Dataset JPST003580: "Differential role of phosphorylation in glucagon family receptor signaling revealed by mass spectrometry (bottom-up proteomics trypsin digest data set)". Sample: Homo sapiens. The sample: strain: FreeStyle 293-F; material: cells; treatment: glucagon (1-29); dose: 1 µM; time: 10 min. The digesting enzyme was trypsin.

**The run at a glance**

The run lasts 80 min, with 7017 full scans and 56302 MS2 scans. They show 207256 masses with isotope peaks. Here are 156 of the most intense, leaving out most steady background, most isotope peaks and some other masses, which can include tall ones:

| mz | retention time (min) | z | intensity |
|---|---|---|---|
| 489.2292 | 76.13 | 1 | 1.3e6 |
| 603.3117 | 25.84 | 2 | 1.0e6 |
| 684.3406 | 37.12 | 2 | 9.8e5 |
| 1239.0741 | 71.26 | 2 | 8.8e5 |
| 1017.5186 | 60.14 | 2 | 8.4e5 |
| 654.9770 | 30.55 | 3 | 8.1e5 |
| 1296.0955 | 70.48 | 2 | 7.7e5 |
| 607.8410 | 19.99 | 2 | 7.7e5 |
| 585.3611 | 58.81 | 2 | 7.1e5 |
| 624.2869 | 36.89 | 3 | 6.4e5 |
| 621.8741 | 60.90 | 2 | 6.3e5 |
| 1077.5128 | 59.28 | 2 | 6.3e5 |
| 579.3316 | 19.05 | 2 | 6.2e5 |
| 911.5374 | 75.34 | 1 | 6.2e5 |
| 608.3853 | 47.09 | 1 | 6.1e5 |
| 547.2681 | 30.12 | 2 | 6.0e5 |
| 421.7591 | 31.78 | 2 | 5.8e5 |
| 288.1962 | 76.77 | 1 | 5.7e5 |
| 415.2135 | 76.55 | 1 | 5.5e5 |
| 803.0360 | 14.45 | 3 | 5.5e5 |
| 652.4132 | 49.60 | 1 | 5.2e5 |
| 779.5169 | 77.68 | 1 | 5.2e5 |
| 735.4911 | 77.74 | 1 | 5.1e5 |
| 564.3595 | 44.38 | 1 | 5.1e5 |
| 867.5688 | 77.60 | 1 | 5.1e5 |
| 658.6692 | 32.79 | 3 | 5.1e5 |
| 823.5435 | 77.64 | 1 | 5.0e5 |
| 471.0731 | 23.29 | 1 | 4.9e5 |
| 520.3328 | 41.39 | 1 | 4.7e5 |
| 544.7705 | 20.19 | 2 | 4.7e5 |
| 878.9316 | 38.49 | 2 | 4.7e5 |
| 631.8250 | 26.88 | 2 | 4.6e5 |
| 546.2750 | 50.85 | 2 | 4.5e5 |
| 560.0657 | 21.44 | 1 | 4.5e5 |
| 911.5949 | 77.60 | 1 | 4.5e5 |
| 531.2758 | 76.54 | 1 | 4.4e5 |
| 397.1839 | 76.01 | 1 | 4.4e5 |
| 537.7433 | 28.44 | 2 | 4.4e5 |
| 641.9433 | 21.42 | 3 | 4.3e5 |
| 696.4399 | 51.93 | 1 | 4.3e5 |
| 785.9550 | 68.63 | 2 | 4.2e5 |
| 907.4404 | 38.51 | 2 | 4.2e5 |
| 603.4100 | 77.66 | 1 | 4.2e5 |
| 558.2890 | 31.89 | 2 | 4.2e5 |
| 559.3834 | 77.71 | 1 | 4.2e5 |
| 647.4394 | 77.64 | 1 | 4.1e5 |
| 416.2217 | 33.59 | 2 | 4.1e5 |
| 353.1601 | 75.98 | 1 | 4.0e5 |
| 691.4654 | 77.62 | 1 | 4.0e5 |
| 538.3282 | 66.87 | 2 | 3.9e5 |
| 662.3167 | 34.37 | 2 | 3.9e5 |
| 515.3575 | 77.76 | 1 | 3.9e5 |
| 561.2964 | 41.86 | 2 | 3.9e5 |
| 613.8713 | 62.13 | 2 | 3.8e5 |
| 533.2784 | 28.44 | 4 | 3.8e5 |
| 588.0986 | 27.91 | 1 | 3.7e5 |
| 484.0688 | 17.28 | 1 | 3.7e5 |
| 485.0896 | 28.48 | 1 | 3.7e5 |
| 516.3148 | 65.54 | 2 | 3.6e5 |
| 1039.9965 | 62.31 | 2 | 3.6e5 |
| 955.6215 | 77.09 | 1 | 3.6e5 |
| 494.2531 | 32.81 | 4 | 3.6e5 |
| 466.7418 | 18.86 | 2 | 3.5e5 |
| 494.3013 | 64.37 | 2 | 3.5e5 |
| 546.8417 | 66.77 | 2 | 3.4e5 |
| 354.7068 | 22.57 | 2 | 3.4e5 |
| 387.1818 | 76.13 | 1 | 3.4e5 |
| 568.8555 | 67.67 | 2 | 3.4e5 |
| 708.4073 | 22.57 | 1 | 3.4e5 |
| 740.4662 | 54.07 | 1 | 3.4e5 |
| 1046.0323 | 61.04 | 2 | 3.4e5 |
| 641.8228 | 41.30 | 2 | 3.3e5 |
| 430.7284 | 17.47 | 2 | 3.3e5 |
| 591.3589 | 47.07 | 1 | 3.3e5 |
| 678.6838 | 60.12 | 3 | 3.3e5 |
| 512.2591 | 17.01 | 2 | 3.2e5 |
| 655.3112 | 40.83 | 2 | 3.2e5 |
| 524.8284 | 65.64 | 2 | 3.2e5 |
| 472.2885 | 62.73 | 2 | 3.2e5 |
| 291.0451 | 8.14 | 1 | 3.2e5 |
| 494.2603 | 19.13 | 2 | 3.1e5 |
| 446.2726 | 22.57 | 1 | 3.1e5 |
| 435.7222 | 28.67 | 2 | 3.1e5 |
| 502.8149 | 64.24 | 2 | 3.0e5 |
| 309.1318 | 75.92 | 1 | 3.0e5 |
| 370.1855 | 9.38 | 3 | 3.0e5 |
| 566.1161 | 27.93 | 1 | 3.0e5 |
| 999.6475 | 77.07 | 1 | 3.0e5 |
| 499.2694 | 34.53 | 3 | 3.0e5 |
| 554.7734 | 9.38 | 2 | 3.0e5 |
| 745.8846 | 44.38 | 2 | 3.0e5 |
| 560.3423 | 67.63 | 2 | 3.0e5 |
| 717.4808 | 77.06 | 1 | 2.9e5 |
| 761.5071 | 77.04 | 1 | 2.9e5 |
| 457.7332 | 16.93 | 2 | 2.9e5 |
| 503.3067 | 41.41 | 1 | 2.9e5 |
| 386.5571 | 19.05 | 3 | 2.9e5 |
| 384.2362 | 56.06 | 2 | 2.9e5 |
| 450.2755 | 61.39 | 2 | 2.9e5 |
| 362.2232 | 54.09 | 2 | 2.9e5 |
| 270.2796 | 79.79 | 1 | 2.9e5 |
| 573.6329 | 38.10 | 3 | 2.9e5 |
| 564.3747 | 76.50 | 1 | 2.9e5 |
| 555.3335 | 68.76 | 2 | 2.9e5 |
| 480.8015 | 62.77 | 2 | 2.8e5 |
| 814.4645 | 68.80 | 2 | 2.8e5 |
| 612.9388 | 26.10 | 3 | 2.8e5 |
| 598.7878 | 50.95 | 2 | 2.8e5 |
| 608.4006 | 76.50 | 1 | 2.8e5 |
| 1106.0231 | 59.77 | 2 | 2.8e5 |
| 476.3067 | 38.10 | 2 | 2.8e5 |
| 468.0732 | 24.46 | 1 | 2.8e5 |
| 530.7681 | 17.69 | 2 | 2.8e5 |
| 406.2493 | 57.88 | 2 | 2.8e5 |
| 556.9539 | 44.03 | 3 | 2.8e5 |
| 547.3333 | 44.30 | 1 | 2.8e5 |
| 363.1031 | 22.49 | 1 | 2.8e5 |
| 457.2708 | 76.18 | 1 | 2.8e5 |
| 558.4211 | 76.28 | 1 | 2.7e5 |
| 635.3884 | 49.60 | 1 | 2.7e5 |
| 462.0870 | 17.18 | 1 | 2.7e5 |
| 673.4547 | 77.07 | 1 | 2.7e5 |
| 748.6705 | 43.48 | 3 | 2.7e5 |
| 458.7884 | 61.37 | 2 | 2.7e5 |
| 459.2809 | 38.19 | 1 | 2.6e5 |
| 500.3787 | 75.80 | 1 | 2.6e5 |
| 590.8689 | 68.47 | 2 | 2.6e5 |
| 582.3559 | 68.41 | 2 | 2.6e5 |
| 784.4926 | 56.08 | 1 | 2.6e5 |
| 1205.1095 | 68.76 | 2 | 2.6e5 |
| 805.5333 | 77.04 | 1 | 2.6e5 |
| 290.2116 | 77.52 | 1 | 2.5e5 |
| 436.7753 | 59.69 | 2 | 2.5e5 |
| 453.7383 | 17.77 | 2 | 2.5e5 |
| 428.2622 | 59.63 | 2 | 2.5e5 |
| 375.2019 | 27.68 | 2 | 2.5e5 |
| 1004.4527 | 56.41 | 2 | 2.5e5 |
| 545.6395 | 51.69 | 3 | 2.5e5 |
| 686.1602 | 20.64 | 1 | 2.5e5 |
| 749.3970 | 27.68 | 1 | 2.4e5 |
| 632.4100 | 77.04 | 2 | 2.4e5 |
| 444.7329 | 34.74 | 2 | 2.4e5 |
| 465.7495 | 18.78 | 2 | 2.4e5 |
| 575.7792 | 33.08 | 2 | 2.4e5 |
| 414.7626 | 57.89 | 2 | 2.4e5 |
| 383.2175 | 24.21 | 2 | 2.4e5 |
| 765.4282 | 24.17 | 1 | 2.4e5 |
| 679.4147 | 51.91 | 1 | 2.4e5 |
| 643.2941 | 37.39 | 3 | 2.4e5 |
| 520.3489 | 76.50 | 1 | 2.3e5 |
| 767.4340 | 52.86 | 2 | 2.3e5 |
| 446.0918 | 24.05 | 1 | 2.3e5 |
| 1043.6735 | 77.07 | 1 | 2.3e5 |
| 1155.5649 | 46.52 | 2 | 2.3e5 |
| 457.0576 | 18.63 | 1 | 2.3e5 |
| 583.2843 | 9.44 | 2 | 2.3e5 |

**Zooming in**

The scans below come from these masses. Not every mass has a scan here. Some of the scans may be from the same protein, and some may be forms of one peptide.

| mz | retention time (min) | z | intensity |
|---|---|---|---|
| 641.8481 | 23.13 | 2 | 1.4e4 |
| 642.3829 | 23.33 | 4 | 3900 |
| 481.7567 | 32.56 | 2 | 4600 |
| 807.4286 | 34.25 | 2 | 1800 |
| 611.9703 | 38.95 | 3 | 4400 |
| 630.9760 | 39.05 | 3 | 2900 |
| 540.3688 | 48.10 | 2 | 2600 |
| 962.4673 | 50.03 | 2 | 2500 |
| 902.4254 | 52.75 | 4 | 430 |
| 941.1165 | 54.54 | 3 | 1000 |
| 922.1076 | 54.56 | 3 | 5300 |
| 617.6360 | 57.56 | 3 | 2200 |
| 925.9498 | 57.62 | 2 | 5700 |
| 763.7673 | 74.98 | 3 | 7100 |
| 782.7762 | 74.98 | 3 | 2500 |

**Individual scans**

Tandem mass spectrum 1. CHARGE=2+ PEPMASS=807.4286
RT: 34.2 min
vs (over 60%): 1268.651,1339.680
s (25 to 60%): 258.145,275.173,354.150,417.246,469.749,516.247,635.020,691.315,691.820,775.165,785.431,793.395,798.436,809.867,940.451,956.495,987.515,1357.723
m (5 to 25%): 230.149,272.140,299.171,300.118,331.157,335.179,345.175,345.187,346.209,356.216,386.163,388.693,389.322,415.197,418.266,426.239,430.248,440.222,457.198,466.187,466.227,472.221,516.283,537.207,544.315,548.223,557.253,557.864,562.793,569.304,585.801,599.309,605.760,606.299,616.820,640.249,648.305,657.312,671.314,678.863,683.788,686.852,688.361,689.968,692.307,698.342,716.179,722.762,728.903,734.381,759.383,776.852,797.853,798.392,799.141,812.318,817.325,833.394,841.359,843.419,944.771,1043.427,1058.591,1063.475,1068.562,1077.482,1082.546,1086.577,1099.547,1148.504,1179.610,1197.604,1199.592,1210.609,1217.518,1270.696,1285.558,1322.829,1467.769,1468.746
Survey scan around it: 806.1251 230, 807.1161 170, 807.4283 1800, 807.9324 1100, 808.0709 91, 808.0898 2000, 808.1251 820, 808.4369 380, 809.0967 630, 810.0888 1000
Fragment annotation: [(275.173, "y2 +QK"), (346.209, "y3 +A"), (417.246, "y4 +A"), (678.863, "y12^2"), (258.145, "b2 +[Carbamidomethyl]-TV"), (345.175, "b3 +S"), (557.253, "b5 +PD"), (1068.562, "b9"), (1197.604, "b10 +E"), (599.309, "b10^2"), (1268.651, "b11 +A"), (1339.680, "b12 +A"), (1467.769, "b13 +Q"), (734.381, "b13^2"), (1179.610, "b10-H2O"), (230.149, "a2"), (798.436, "prec-H2O^2"), (300.118, "int(SPD)"), (356.216, "int(LEL)")]
Proposed peptides:
1. [Carbamidomethyl]-TVSPDRLELEAAQK (tentative, 50%)
Source protein: Importin subunit beta-1 (KPNB1, Q14974), if the peptide is right

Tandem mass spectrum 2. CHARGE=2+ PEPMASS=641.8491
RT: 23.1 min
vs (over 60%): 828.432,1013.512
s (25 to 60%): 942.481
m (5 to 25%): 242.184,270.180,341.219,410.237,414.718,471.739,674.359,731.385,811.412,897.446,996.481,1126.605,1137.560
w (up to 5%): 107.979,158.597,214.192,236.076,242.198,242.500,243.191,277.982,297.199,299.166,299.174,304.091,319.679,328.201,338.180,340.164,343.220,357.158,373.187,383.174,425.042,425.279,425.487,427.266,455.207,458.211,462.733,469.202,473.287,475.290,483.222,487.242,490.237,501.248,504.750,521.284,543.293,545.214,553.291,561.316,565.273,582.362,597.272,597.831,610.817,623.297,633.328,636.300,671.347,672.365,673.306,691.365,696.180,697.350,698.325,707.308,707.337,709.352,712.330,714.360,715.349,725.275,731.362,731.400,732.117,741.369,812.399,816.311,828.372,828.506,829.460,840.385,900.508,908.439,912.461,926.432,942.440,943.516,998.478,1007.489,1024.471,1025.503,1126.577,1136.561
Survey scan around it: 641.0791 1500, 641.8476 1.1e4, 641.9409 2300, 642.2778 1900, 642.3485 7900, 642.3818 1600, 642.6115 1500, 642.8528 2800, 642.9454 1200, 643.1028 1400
Fragment annotation: [(473.287, "y4"), (674.359, "y6 +NS"), (731.385, "y7 +G"), (828.432, "y8 +P"), (414.718, "y8^2"), (942.481, "y9 +N"), (471.739, "y9^2"), (1013.512, "y10 +A"), (1126.605, "y11 +L"), (270.180, "b2 +[Carbamidomethyl]-VL"), (341.219, "b3 +A"), (328.201, "y3-NH3"), (543.293, "y5-NH3"), (714.360, "y7-NH3"), (811.412, "y8-NH3"), (462.733, "y9-H2O^2"), (996.481, "y10-NH3"), (242.184, "a2"), (633.328, "prec-NH3^2"), (299.174, "int(LAN)"), (340.164, "int(ANPG)")]
Proposed peptides:
1. [Carbamidomethyl]-VLANPGNSQVAR (fairly confident, 85%)
Source protein: Importin subunit beta-1 (KPNB1, Q14974)

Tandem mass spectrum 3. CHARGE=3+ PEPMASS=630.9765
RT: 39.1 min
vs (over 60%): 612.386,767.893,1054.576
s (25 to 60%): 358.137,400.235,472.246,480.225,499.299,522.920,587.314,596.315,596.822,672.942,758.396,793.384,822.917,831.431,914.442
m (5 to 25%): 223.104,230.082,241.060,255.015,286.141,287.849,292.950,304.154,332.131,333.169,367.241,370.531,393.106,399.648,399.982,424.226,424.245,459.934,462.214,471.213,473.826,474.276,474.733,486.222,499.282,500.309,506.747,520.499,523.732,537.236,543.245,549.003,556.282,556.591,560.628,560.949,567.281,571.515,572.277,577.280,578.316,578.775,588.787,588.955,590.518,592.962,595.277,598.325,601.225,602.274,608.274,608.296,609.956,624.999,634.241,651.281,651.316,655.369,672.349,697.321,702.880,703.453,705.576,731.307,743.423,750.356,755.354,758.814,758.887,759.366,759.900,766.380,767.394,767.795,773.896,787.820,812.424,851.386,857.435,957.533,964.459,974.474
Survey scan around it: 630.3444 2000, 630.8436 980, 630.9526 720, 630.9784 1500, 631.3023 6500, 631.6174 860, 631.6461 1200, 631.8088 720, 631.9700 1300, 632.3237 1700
Fragment annotation: [(400.235, "y3 +QPR"), (499.299, "y4 +V"), (612.386, "y5 +L"), (743.423, "y6 +M"), (957.533, "y8 +DV"), (1054.576, "y9 +P"), (596.315, "y10^2 +H"), (702.880, "y12^2 +NV"), (767.394, "y13^2 +E"), (831.431, "y14^2 +Q"), (592.962, "y15^3 +D"), (230.082, "b2 +[Carbamidomethyl]-GD"), (358.137, "b3 +Q"), (601.225, "b5 +EN"), (587.314, "y10-H2O^2"), (758.396, "y13-H2O^2"), (758.887, "y13-NH3^2"), (822.917, "y14-NH3^2"), (480.225, "int(ENVH)"), (556.282, "int(PDVML)"), (596.822, "y10^2 iso1")]
Proposed peptides:
1. [Carbamidomethyl]-GDQENVHPDVMLVQPR (leaning, 70%)
Source protein: Importin subunit beta-1 (KPNB1, Q14974), if the peptide is right

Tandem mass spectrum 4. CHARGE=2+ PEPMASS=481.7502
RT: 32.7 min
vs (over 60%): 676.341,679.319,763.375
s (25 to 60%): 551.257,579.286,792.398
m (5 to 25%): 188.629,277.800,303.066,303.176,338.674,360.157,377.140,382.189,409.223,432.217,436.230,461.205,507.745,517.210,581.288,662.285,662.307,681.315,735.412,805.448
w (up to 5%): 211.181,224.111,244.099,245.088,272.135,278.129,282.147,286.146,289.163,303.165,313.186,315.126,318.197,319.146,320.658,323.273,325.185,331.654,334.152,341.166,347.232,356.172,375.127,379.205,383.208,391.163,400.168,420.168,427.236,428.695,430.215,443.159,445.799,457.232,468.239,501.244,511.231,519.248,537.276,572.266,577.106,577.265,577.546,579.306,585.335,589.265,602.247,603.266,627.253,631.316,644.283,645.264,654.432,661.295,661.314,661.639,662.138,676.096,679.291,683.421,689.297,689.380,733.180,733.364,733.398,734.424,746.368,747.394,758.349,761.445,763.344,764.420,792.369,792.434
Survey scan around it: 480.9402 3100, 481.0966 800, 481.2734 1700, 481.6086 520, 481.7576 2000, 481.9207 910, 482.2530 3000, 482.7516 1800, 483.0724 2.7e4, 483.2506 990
Fragment annotation: no assignments
Proposed peptides: unidentified

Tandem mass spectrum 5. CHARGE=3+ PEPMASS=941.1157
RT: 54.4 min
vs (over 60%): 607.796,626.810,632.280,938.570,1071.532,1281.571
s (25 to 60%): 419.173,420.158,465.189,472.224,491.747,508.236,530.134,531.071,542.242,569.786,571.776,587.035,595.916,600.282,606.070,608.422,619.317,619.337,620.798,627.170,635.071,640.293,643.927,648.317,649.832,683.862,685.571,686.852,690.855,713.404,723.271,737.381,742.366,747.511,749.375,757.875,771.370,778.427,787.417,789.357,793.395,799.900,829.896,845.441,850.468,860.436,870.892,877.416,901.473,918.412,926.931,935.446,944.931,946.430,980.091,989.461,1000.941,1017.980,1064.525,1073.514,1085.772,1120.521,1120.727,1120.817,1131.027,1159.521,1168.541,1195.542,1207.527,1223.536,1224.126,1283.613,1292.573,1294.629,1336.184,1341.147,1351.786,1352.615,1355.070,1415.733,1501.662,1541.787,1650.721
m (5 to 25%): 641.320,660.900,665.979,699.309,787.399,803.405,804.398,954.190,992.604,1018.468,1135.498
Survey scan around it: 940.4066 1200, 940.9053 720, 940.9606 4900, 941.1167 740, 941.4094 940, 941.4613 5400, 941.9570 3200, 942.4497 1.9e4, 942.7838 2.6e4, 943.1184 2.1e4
Fragment annotation: no assignments
Proposed peptides: none found

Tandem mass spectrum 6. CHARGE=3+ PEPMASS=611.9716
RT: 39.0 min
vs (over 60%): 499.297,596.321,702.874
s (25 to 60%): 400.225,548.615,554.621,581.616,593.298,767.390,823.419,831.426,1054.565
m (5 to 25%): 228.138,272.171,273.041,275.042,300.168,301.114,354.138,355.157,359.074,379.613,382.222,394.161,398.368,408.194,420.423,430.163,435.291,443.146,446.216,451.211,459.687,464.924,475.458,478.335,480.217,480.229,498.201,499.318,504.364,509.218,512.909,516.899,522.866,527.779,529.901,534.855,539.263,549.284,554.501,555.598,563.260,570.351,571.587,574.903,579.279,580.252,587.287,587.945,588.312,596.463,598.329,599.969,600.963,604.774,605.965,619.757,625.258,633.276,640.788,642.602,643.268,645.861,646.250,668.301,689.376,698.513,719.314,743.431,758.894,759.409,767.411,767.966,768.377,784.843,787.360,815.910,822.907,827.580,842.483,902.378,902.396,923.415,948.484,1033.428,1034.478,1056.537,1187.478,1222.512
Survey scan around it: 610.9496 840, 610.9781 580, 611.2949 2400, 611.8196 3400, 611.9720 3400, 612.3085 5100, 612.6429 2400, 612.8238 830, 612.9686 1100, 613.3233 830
Fragment annotation: [(272.171, "y2 +PR"), (400.225, "y3 +Q"), (499.297, "y4 +V"), (743.431, "y6 +ML"), (842.483, "y7 +V"), (1054.565, "y9 +PD"), (596.321, "y10^2 +H"), (645.861, "y11^2 +V"), (702.874, "y12^2 +N"), (767.390, "y13^2 +E"), (831.426, "y14^2 +Q"), (554.621, "y14^3"), (301.114, "b3 +GDQ"), (430.163, "b4 +E"), (643.268, "b6 +NV"), (1222.512, "b11"), (668.301, "b12^2 +L"), (382.222, "y3-H2O"), (758.894, "y13-NH3^2"), (822.907, "y14-NH3^2"), (625.258, "b6-H2O"), (605.965, "prec-H2O^3"), (480.217, "int(ENVH)")]
Proposed peptides:
1. GDQENVHPDVMLVQPR (confident, 99%)
Source protein: Importin subunit beta-1 (KPNB1, Q14974)

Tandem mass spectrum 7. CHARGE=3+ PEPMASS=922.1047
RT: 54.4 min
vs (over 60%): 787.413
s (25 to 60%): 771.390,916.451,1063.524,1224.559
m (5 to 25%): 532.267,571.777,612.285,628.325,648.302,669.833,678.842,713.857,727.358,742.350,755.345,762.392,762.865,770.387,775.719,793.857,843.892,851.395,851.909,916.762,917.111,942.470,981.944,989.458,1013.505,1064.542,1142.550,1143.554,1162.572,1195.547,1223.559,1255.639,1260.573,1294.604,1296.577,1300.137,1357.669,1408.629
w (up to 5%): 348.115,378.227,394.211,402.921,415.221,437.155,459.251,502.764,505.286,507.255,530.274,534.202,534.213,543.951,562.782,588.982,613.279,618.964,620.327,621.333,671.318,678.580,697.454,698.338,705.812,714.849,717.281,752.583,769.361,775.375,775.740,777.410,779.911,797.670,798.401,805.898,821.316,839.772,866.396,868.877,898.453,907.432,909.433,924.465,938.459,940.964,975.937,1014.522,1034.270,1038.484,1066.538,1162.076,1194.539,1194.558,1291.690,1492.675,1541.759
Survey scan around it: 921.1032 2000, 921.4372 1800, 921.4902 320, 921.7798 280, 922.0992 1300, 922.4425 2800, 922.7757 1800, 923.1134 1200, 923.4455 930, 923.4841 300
Fragment annotation: [(505.286, "y4"), (787.413, "y7 +PAN"), (394.211, "y7^2"), (916.451, "y8 +E"), (1063.524, "y9 +F"), (532.267, "y9^2"), (1223.559, "y10 +C[Carbamidomethyl]"), (612.285, "y10^2"), (1294.604, "y11 +A"), (1408.629, "y12 +N"), (755.345, "y13^2 +T"), (742.350, "b6"), (942.470, "b8 +TV"), (1013.505, "b9 +A"), (507.255, "b9^2"), (1142.550, "b10 +E"), (571.777, "b10^2"), (1255.639, "b11 +I"), (628.325, "b11^2"), (678.842, "b12^2 +T"), (1541.759, "b14 +NA"), (771.390, "b14^2"), (851.395, "b15^2 +C[Carbamidomethyl]"), (989.458, "b17^2 +FE"), (1194.558, "b21^2"), (770.387, "y7-NH3"), (898.453, "y8-H2O"), (1492.675, "y13-NH3"), (924.465, "b8-H2O"), (562.782, "b10-H2O^2"), (669.833, "b12-H2O^2"), (727.358, "b13-NH3^2"), (762.392, "b14-H2O^2"), (762.865, "b14-NH3^2"), (415.221, "int(AEIT)"), (534.202, "int(C[Carbamidomethyl]FEP)"), (1143.554, "b10 iso1"), (1224.559, "y10 iso1")]
Proposed peptides:
1. AYHEQLTVAEITNAC[Carbamidomethyl]FEPANQMVK (confident, 99%)
Source protein: Tubulin alpha-1C chain (TUBA1C, Q9BQE3)

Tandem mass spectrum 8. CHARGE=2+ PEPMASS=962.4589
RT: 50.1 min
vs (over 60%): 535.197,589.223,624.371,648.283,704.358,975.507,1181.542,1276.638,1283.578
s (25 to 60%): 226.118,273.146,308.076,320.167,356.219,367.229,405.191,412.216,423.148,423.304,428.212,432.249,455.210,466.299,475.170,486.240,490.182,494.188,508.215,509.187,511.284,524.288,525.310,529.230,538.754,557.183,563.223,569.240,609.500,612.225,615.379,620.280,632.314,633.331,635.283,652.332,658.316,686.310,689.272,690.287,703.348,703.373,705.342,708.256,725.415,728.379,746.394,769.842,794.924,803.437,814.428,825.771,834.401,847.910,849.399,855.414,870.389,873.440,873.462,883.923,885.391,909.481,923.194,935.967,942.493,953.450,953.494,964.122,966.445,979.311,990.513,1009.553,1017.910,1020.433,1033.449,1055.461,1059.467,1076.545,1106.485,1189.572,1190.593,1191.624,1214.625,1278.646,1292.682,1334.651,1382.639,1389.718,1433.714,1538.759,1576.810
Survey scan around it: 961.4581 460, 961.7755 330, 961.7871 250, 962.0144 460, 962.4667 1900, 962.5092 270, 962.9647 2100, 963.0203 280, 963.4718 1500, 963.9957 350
Fragment annotation: [(632.314, "y5"), (703.348, "y6 +A"), (873.462, "y8 +AV"), (1276.638, "y12"), (1389.718, "y13 +L"), (535.197, "b4"), (648.283, "b5 +L"), (486.240, "y4-NH3"), (1033.449, "b9-H2O"), (953.450, "prec-H2O^2")]
Proposed peptides:
1. [Carbamidomethyl]-AVC[Carbamidomethyl]M[Oxidation]LSNTTAVAEAWAR (tentative, 40%)
Source protein: Tubulin alpha-1C chain (TUBA1C, Q9BQE3), if the peptide is right

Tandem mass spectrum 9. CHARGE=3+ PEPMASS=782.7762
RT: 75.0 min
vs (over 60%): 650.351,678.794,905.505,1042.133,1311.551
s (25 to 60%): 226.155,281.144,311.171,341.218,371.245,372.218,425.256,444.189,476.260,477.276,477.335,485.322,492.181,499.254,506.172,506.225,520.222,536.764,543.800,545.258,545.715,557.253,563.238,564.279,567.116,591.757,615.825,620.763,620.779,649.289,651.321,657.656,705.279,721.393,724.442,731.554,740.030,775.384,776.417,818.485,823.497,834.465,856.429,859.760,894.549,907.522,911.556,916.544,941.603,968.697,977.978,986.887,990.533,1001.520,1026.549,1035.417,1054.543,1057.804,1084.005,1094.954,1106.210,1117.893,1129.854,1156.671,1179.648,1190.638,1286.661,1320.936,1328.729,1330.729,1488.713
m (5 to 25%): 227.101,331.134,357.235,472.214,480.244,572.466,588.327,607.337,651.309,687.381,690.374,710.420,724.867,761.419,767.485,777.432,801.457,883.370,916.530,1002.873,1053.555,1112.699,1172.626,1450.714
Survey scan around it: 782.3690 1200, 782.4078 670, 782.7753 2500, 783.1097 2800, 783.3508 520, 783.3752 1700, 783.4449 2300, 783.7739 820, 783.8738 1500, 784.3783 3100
Fragment annotation: [(480.244, "y4"), (650.351, "y6 +IG"), (721.393, "y7 +A"), (834.465, "y8 +L"), (905.505, "y9 +A"), (1190.638, "y12 +GDI"), (372.218, "b3 +[Carbamidomethyl]-SVK"), (710.420, "b6 +PQI"), (823.497, "b7 +L"), (1156.671, "b10 +SVF"), (1328.729, "b12 +GD"), (1172.626, "y12-H2O")]
Proposed peptides:
1. [Carbamidomethyl]-SVKPQILSVFGDIALAIGGEFK (doubtful, 30%)
Source protein: Importin subunit beta-1 (KPNB1, Q14974), if the peptide is right

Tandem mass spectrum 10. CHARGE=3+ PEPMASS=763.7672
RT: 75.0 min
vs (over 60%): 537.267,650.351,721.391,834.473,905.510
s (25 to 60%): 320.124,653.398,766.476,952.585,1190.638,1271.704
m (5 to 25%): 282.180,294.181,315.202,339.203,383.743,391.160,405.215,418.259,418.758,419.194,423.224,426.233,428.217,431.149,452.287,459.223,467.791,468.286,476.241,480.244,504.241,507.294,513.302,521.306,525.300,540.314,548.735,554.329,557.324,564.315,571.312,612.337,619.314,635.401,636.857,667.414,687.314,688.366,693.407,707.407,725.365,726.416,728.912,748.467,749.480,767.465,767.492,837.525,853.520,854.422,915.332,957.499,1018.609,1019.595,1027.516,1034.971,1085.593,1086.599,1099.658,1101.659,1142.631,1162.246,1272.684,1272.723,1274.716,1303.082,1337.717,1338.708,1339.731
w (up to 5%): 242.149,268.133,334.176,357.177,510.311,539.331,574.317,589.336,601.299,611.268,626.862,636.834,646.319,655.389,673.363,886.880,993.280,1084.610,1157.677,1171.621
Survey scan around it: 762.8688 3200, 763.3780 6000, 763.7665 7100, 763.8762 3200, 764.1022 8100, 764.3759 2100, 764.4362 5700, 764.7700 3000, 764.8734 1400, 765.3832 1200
Fragment annotation: [(294.181, "y2 +FK"), (423.224, "y3 +E"), (480.244, "y4 +G"), (537.267, "y5 +G"), (650.351, "y6 +I"), (721.391, "y7 +A"), (834.473, "y8 +L"), (905.510, "y9 +A"), (1018.609, "y10 +I"), (1190.638, "y12 +GD"), (1337.717, "y13 +F"), (315.202, "b3 +SVK"), (540.314, "b5 +PQ"), (653.398, "b6 +I"), (766.476, "b7 +L"), (383.743, "b7^2"), (853.520, "b8 +S"), (952.585, "b9 +V"), (1099.658, "b10 +F"), (1271.704, "b12 +GD"), (405.215, "y3-H2O"), (748.467, "b7-H2O"), (418.259, "b8-H2O^2"), (467.791, "b9-H2O^2"), (468.286, "b9-NH3^2"), (242.149, "int(QI)"), (320.124, "int(FGD)"), (334.176, "int(SVF)"), (339.203, "int(PQI)"), (357.177, "int(GDIA)"), (391.160, "int(GGEF)"), (419.194, "int(VFGD)"), (452.287, "int(PQIL)"), (418.758, "b8-H2O^2 iso1")]
Proposed peptides:
1. SVKPQILSVFGDIALAIGGEFK (confident, 99%)
Source protein: Importin subunit beta-1 (KPNB1, Q14974)

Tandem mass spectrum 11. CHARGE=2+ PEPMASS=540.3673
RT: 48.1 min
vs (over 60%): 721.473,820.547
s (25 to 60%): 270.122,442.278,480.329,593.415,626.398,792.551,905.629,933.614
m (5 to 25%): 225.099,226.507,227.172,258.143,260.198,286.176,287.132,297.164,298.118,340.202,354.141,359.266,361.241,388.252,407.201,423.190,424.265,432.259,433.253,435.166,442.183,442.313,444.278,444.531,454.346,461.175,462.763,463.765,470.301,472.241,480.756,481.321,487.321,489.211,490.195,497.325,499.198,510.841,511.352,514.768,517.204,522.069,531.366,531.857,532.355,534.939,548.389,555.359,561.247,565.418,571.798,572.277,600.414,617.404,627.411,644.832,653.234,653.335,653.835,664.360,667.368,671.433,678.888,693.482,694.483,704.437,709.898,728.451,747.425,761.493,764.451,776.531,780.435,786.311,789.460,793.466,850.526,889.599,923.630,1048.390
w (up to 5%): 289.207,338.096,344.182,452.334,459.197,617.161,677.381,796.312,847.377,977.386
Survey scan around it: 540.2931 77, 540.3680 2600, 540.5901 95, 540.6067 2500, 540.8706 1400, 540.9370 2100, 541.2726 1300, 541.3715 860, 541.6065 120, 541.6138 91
Fragment annotation: [(260.198, "y2 +LK"), (359.266, "y3 +V"), (487.321, "y4 +Q"), (600.414, "y5 +L"), (923.630, "y8 +PLL"), (480.329, "b4"), (593.415, "b5 +L"), (721.473, "b6 +Q"), (361.241, "b6^2"), (820.547, "b7 +V"), (470.301, "y4-NH3"), (452.334, "a4"), (565.418, "a5"), (693.482, "a6"), (792.551, "a7"), (531.366, "prec-H2O^2"), (531.857, "prec-NH3^2")]
Proposed peptides:
1. RPLLLQVLK (confident, 99%)
Source protein: Telomere length regulation protein TEL2 homolog (TELO2, Q9Y4R8)

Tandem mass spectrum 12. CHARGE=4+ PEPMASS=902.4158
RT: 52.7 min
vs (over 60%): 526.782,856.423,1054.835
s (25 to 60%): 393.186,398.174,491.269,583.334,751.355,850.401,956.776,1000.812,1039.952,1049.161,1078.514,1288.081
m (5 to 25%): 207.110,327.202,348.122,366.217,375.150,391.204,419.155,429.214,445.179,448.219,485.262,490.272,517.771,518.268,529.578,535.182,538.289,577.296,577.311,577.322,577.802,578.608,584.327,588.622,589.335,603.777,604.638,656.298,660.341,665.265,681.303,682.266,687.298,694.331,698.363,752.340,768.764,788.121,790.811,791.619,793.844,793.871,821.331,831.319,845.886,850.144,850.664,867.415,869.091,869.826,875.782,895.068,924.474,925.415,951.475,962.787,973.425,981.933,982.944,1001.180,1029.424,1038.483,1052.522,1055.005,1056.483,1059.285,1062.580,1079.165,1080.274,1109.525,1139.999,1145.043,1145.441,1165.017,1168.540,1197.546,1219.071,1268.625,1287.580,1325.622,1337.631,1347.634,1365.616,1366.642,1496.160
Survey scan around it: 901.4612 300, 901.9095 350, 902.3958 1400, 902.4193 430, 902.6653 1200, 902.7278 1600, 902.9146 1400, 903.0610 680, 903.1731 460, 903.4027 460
Fragment annotation: [(793.871, "y14^2"), (981.933, "y17^2 +TDC[Carbamidomethyl]"), (1038.483, "y18^2 +I"), (1288.081, "y22^2"), (973.425, "y17-NH3^2")]
Proposed peptides:
1. SSLQDPVSTDEDVRITDC[Carbamidomethyl]FSGVHTDPM[Oxidation]DVLPR as its M+2 isotope (doubtful, 15%)
2. SSLQ[Deamidated]DPVSTDEDVRITDC[Carbamidomethyl]FSGVHTDPM[Oxidation]DVLPR as its M+1 isotope (doubtful, 10%)
Source protein: Zinc finger protein 40 (HIVEP1, P15822), if the peptide is right

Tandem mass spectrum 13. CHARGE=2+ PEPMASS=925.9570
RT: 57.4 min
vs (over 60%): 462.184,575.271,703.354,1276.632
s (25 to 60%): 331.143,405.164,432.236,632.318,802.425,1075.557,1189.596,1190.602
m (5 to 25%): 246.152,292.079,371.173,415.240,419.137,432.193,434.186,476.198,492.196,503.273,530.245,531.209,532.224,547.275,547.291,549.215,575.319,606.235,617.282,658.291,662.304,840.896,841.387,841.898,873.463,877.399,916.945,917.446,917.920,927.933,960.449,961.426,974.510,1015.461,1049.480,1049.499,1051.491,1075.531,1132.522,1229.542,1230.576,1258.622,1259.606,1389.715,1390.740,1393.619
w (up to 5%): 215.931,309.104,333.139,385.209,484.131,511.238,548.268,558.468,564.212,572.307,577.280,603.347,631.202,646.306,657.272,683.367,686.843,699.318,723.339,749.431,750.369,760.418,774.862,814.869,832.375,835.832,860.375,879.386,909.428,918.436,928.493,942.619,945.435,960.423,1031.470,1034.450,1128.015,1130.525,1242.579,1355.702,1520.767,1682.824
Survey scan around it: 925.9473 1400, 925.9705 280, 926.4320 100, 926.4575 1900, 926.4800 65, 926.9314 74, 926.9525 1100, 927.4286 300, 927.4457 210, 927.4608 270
Fragment annotation: [(246.152, "y2 +AR"), (432.236, "y3 +W"), (503.273, "y4 +A"), (632.318, "y5 +E"), (703.354, "y6 +A"), (802.425, "y7 +V"), (873.463, "y8 +A"), (974.510, "y9 +T"), (1075.557, "y10 +T"), (1189.596, "y11 +N"), (1276.632, "y12 +S"), (1389.715, "y13 +L"), (1520.767, "y14 +M"), (840.896, "y15^2 +C[Carbamidomethyl]"), (331.143, "b3 +AVC[Carbamidomethyl]"), (462.184, "b4 +M"), (575.271, "b5 +L"), (662.304, "b6 +S"), (877.399, "b8 +NT"), (1049.480, "b10 +TA"), (1258.622, "y12-H2O"), (1259.606, "y12-NH3"), (686.843, "y13-NH3^2"), (832.375, "y15-NH3^2"), (860.375, "b8-NH3"), (960.423, "b9-H2O"), (961.426, "b9-NH3"), (1031.470, "b10-H2O"), (1130.525, "b11-H2O"), (547.275, "a5"), (916.945, "prec-H2O^2"), (917.446, "prec-NH3^2"), (292.079, "int(C[Carbamidomethyl]M)"), (405.164, "int(C[Carbamidomethyl]ML)"), (492.196, "int(C[Carbamidomethyl]MLS)"), (1190.602, "y11 iso1")]
Proposed peptides:
1. AVC[Carbamidomethyl]MLSNTTAVAEAWAR (fairly confident, 90%)
Source protein: Tubulin alpha-1C chain (TUBA1C, Q9BQE3)

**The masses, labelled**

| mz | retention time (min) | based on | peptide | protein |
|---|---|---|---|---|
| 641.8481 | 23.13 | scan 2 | [Carbamidomethyl]-VLANPGNSQVAR | KPNB1 |
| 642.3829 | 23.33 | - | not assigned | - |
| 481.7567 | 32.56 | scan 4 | not assigned | - |
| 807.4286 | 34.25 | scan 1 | [Carbamidomethyl]-TVSPDRLELEAAQK (uncertain) | KPNB1, if the peptide is right |
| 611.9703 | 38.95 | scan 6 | GDQENVHPDVMLVQPR | KPNB1 |
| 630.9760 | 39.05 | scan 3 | [Carbamidomethyl]-GDQENVHPDVMLVQPR (uncertain) | KPNB1, if the peptide is right |
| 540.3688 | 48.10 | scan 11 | RPLLLQVLK | TELO2 |
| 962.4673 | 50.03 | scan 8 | [Carbamidomethyl]-AVC[Carbamidomethyl]M[Oxidation]LSNTTAVAEAWAR (only a guess) | TUBA1C, if the peptide is right |
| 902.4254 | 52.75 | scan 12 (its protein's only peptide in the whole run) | SSLQDPVSTDEDVRITDC[Carbamidomethyl]FSGVHTDPM[Oxidation]DVLPR as its M+2 isotope (only a guess) | HIVEP1, if the peptide is right (rests on one peptide) |
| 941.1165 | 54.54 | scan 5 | not assigned | - |
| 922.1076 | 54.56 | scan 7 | AYHEQLTVAEITNAC[Carbamidomethyl]FEPANQMVK | TUBA1C |
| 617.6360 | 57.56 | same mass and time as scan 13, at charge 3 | AVC[Carbamidomethyl]MLSNTTAVAEAWAR | TUBA1C |
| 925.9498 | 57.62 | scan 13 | AVC[Carbamidomethyl]MLSNTTAVAEAWAR | TUBA1C |
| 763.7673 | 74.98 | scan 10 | SVKPQILSVFGDIALAIGGEFK | KPNB1 |
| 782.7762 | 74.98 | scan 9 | [Carbamidomethyl]-SVKPQILSVFGDIALAIGGEFK (only a guess) | KPNB1, if the peptide is right |

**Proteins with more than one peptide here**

- Scans 2, 6 and 10: 3 peptides of Importin subunit beta-1 (KPNB1, Q14974). These scans cover residues 43-54, 708-729 and 778-793 of its 876 residues. Scans 1, 3 and 9 may belong here too.
- Scans 7 and 13: 2 peptides of Tubulin alpha-1C chain (TUBA1C, Q9BQE3). These scans cover residues 281-304 and 374-390 of its 449 residues. Scan 8 may belong here too.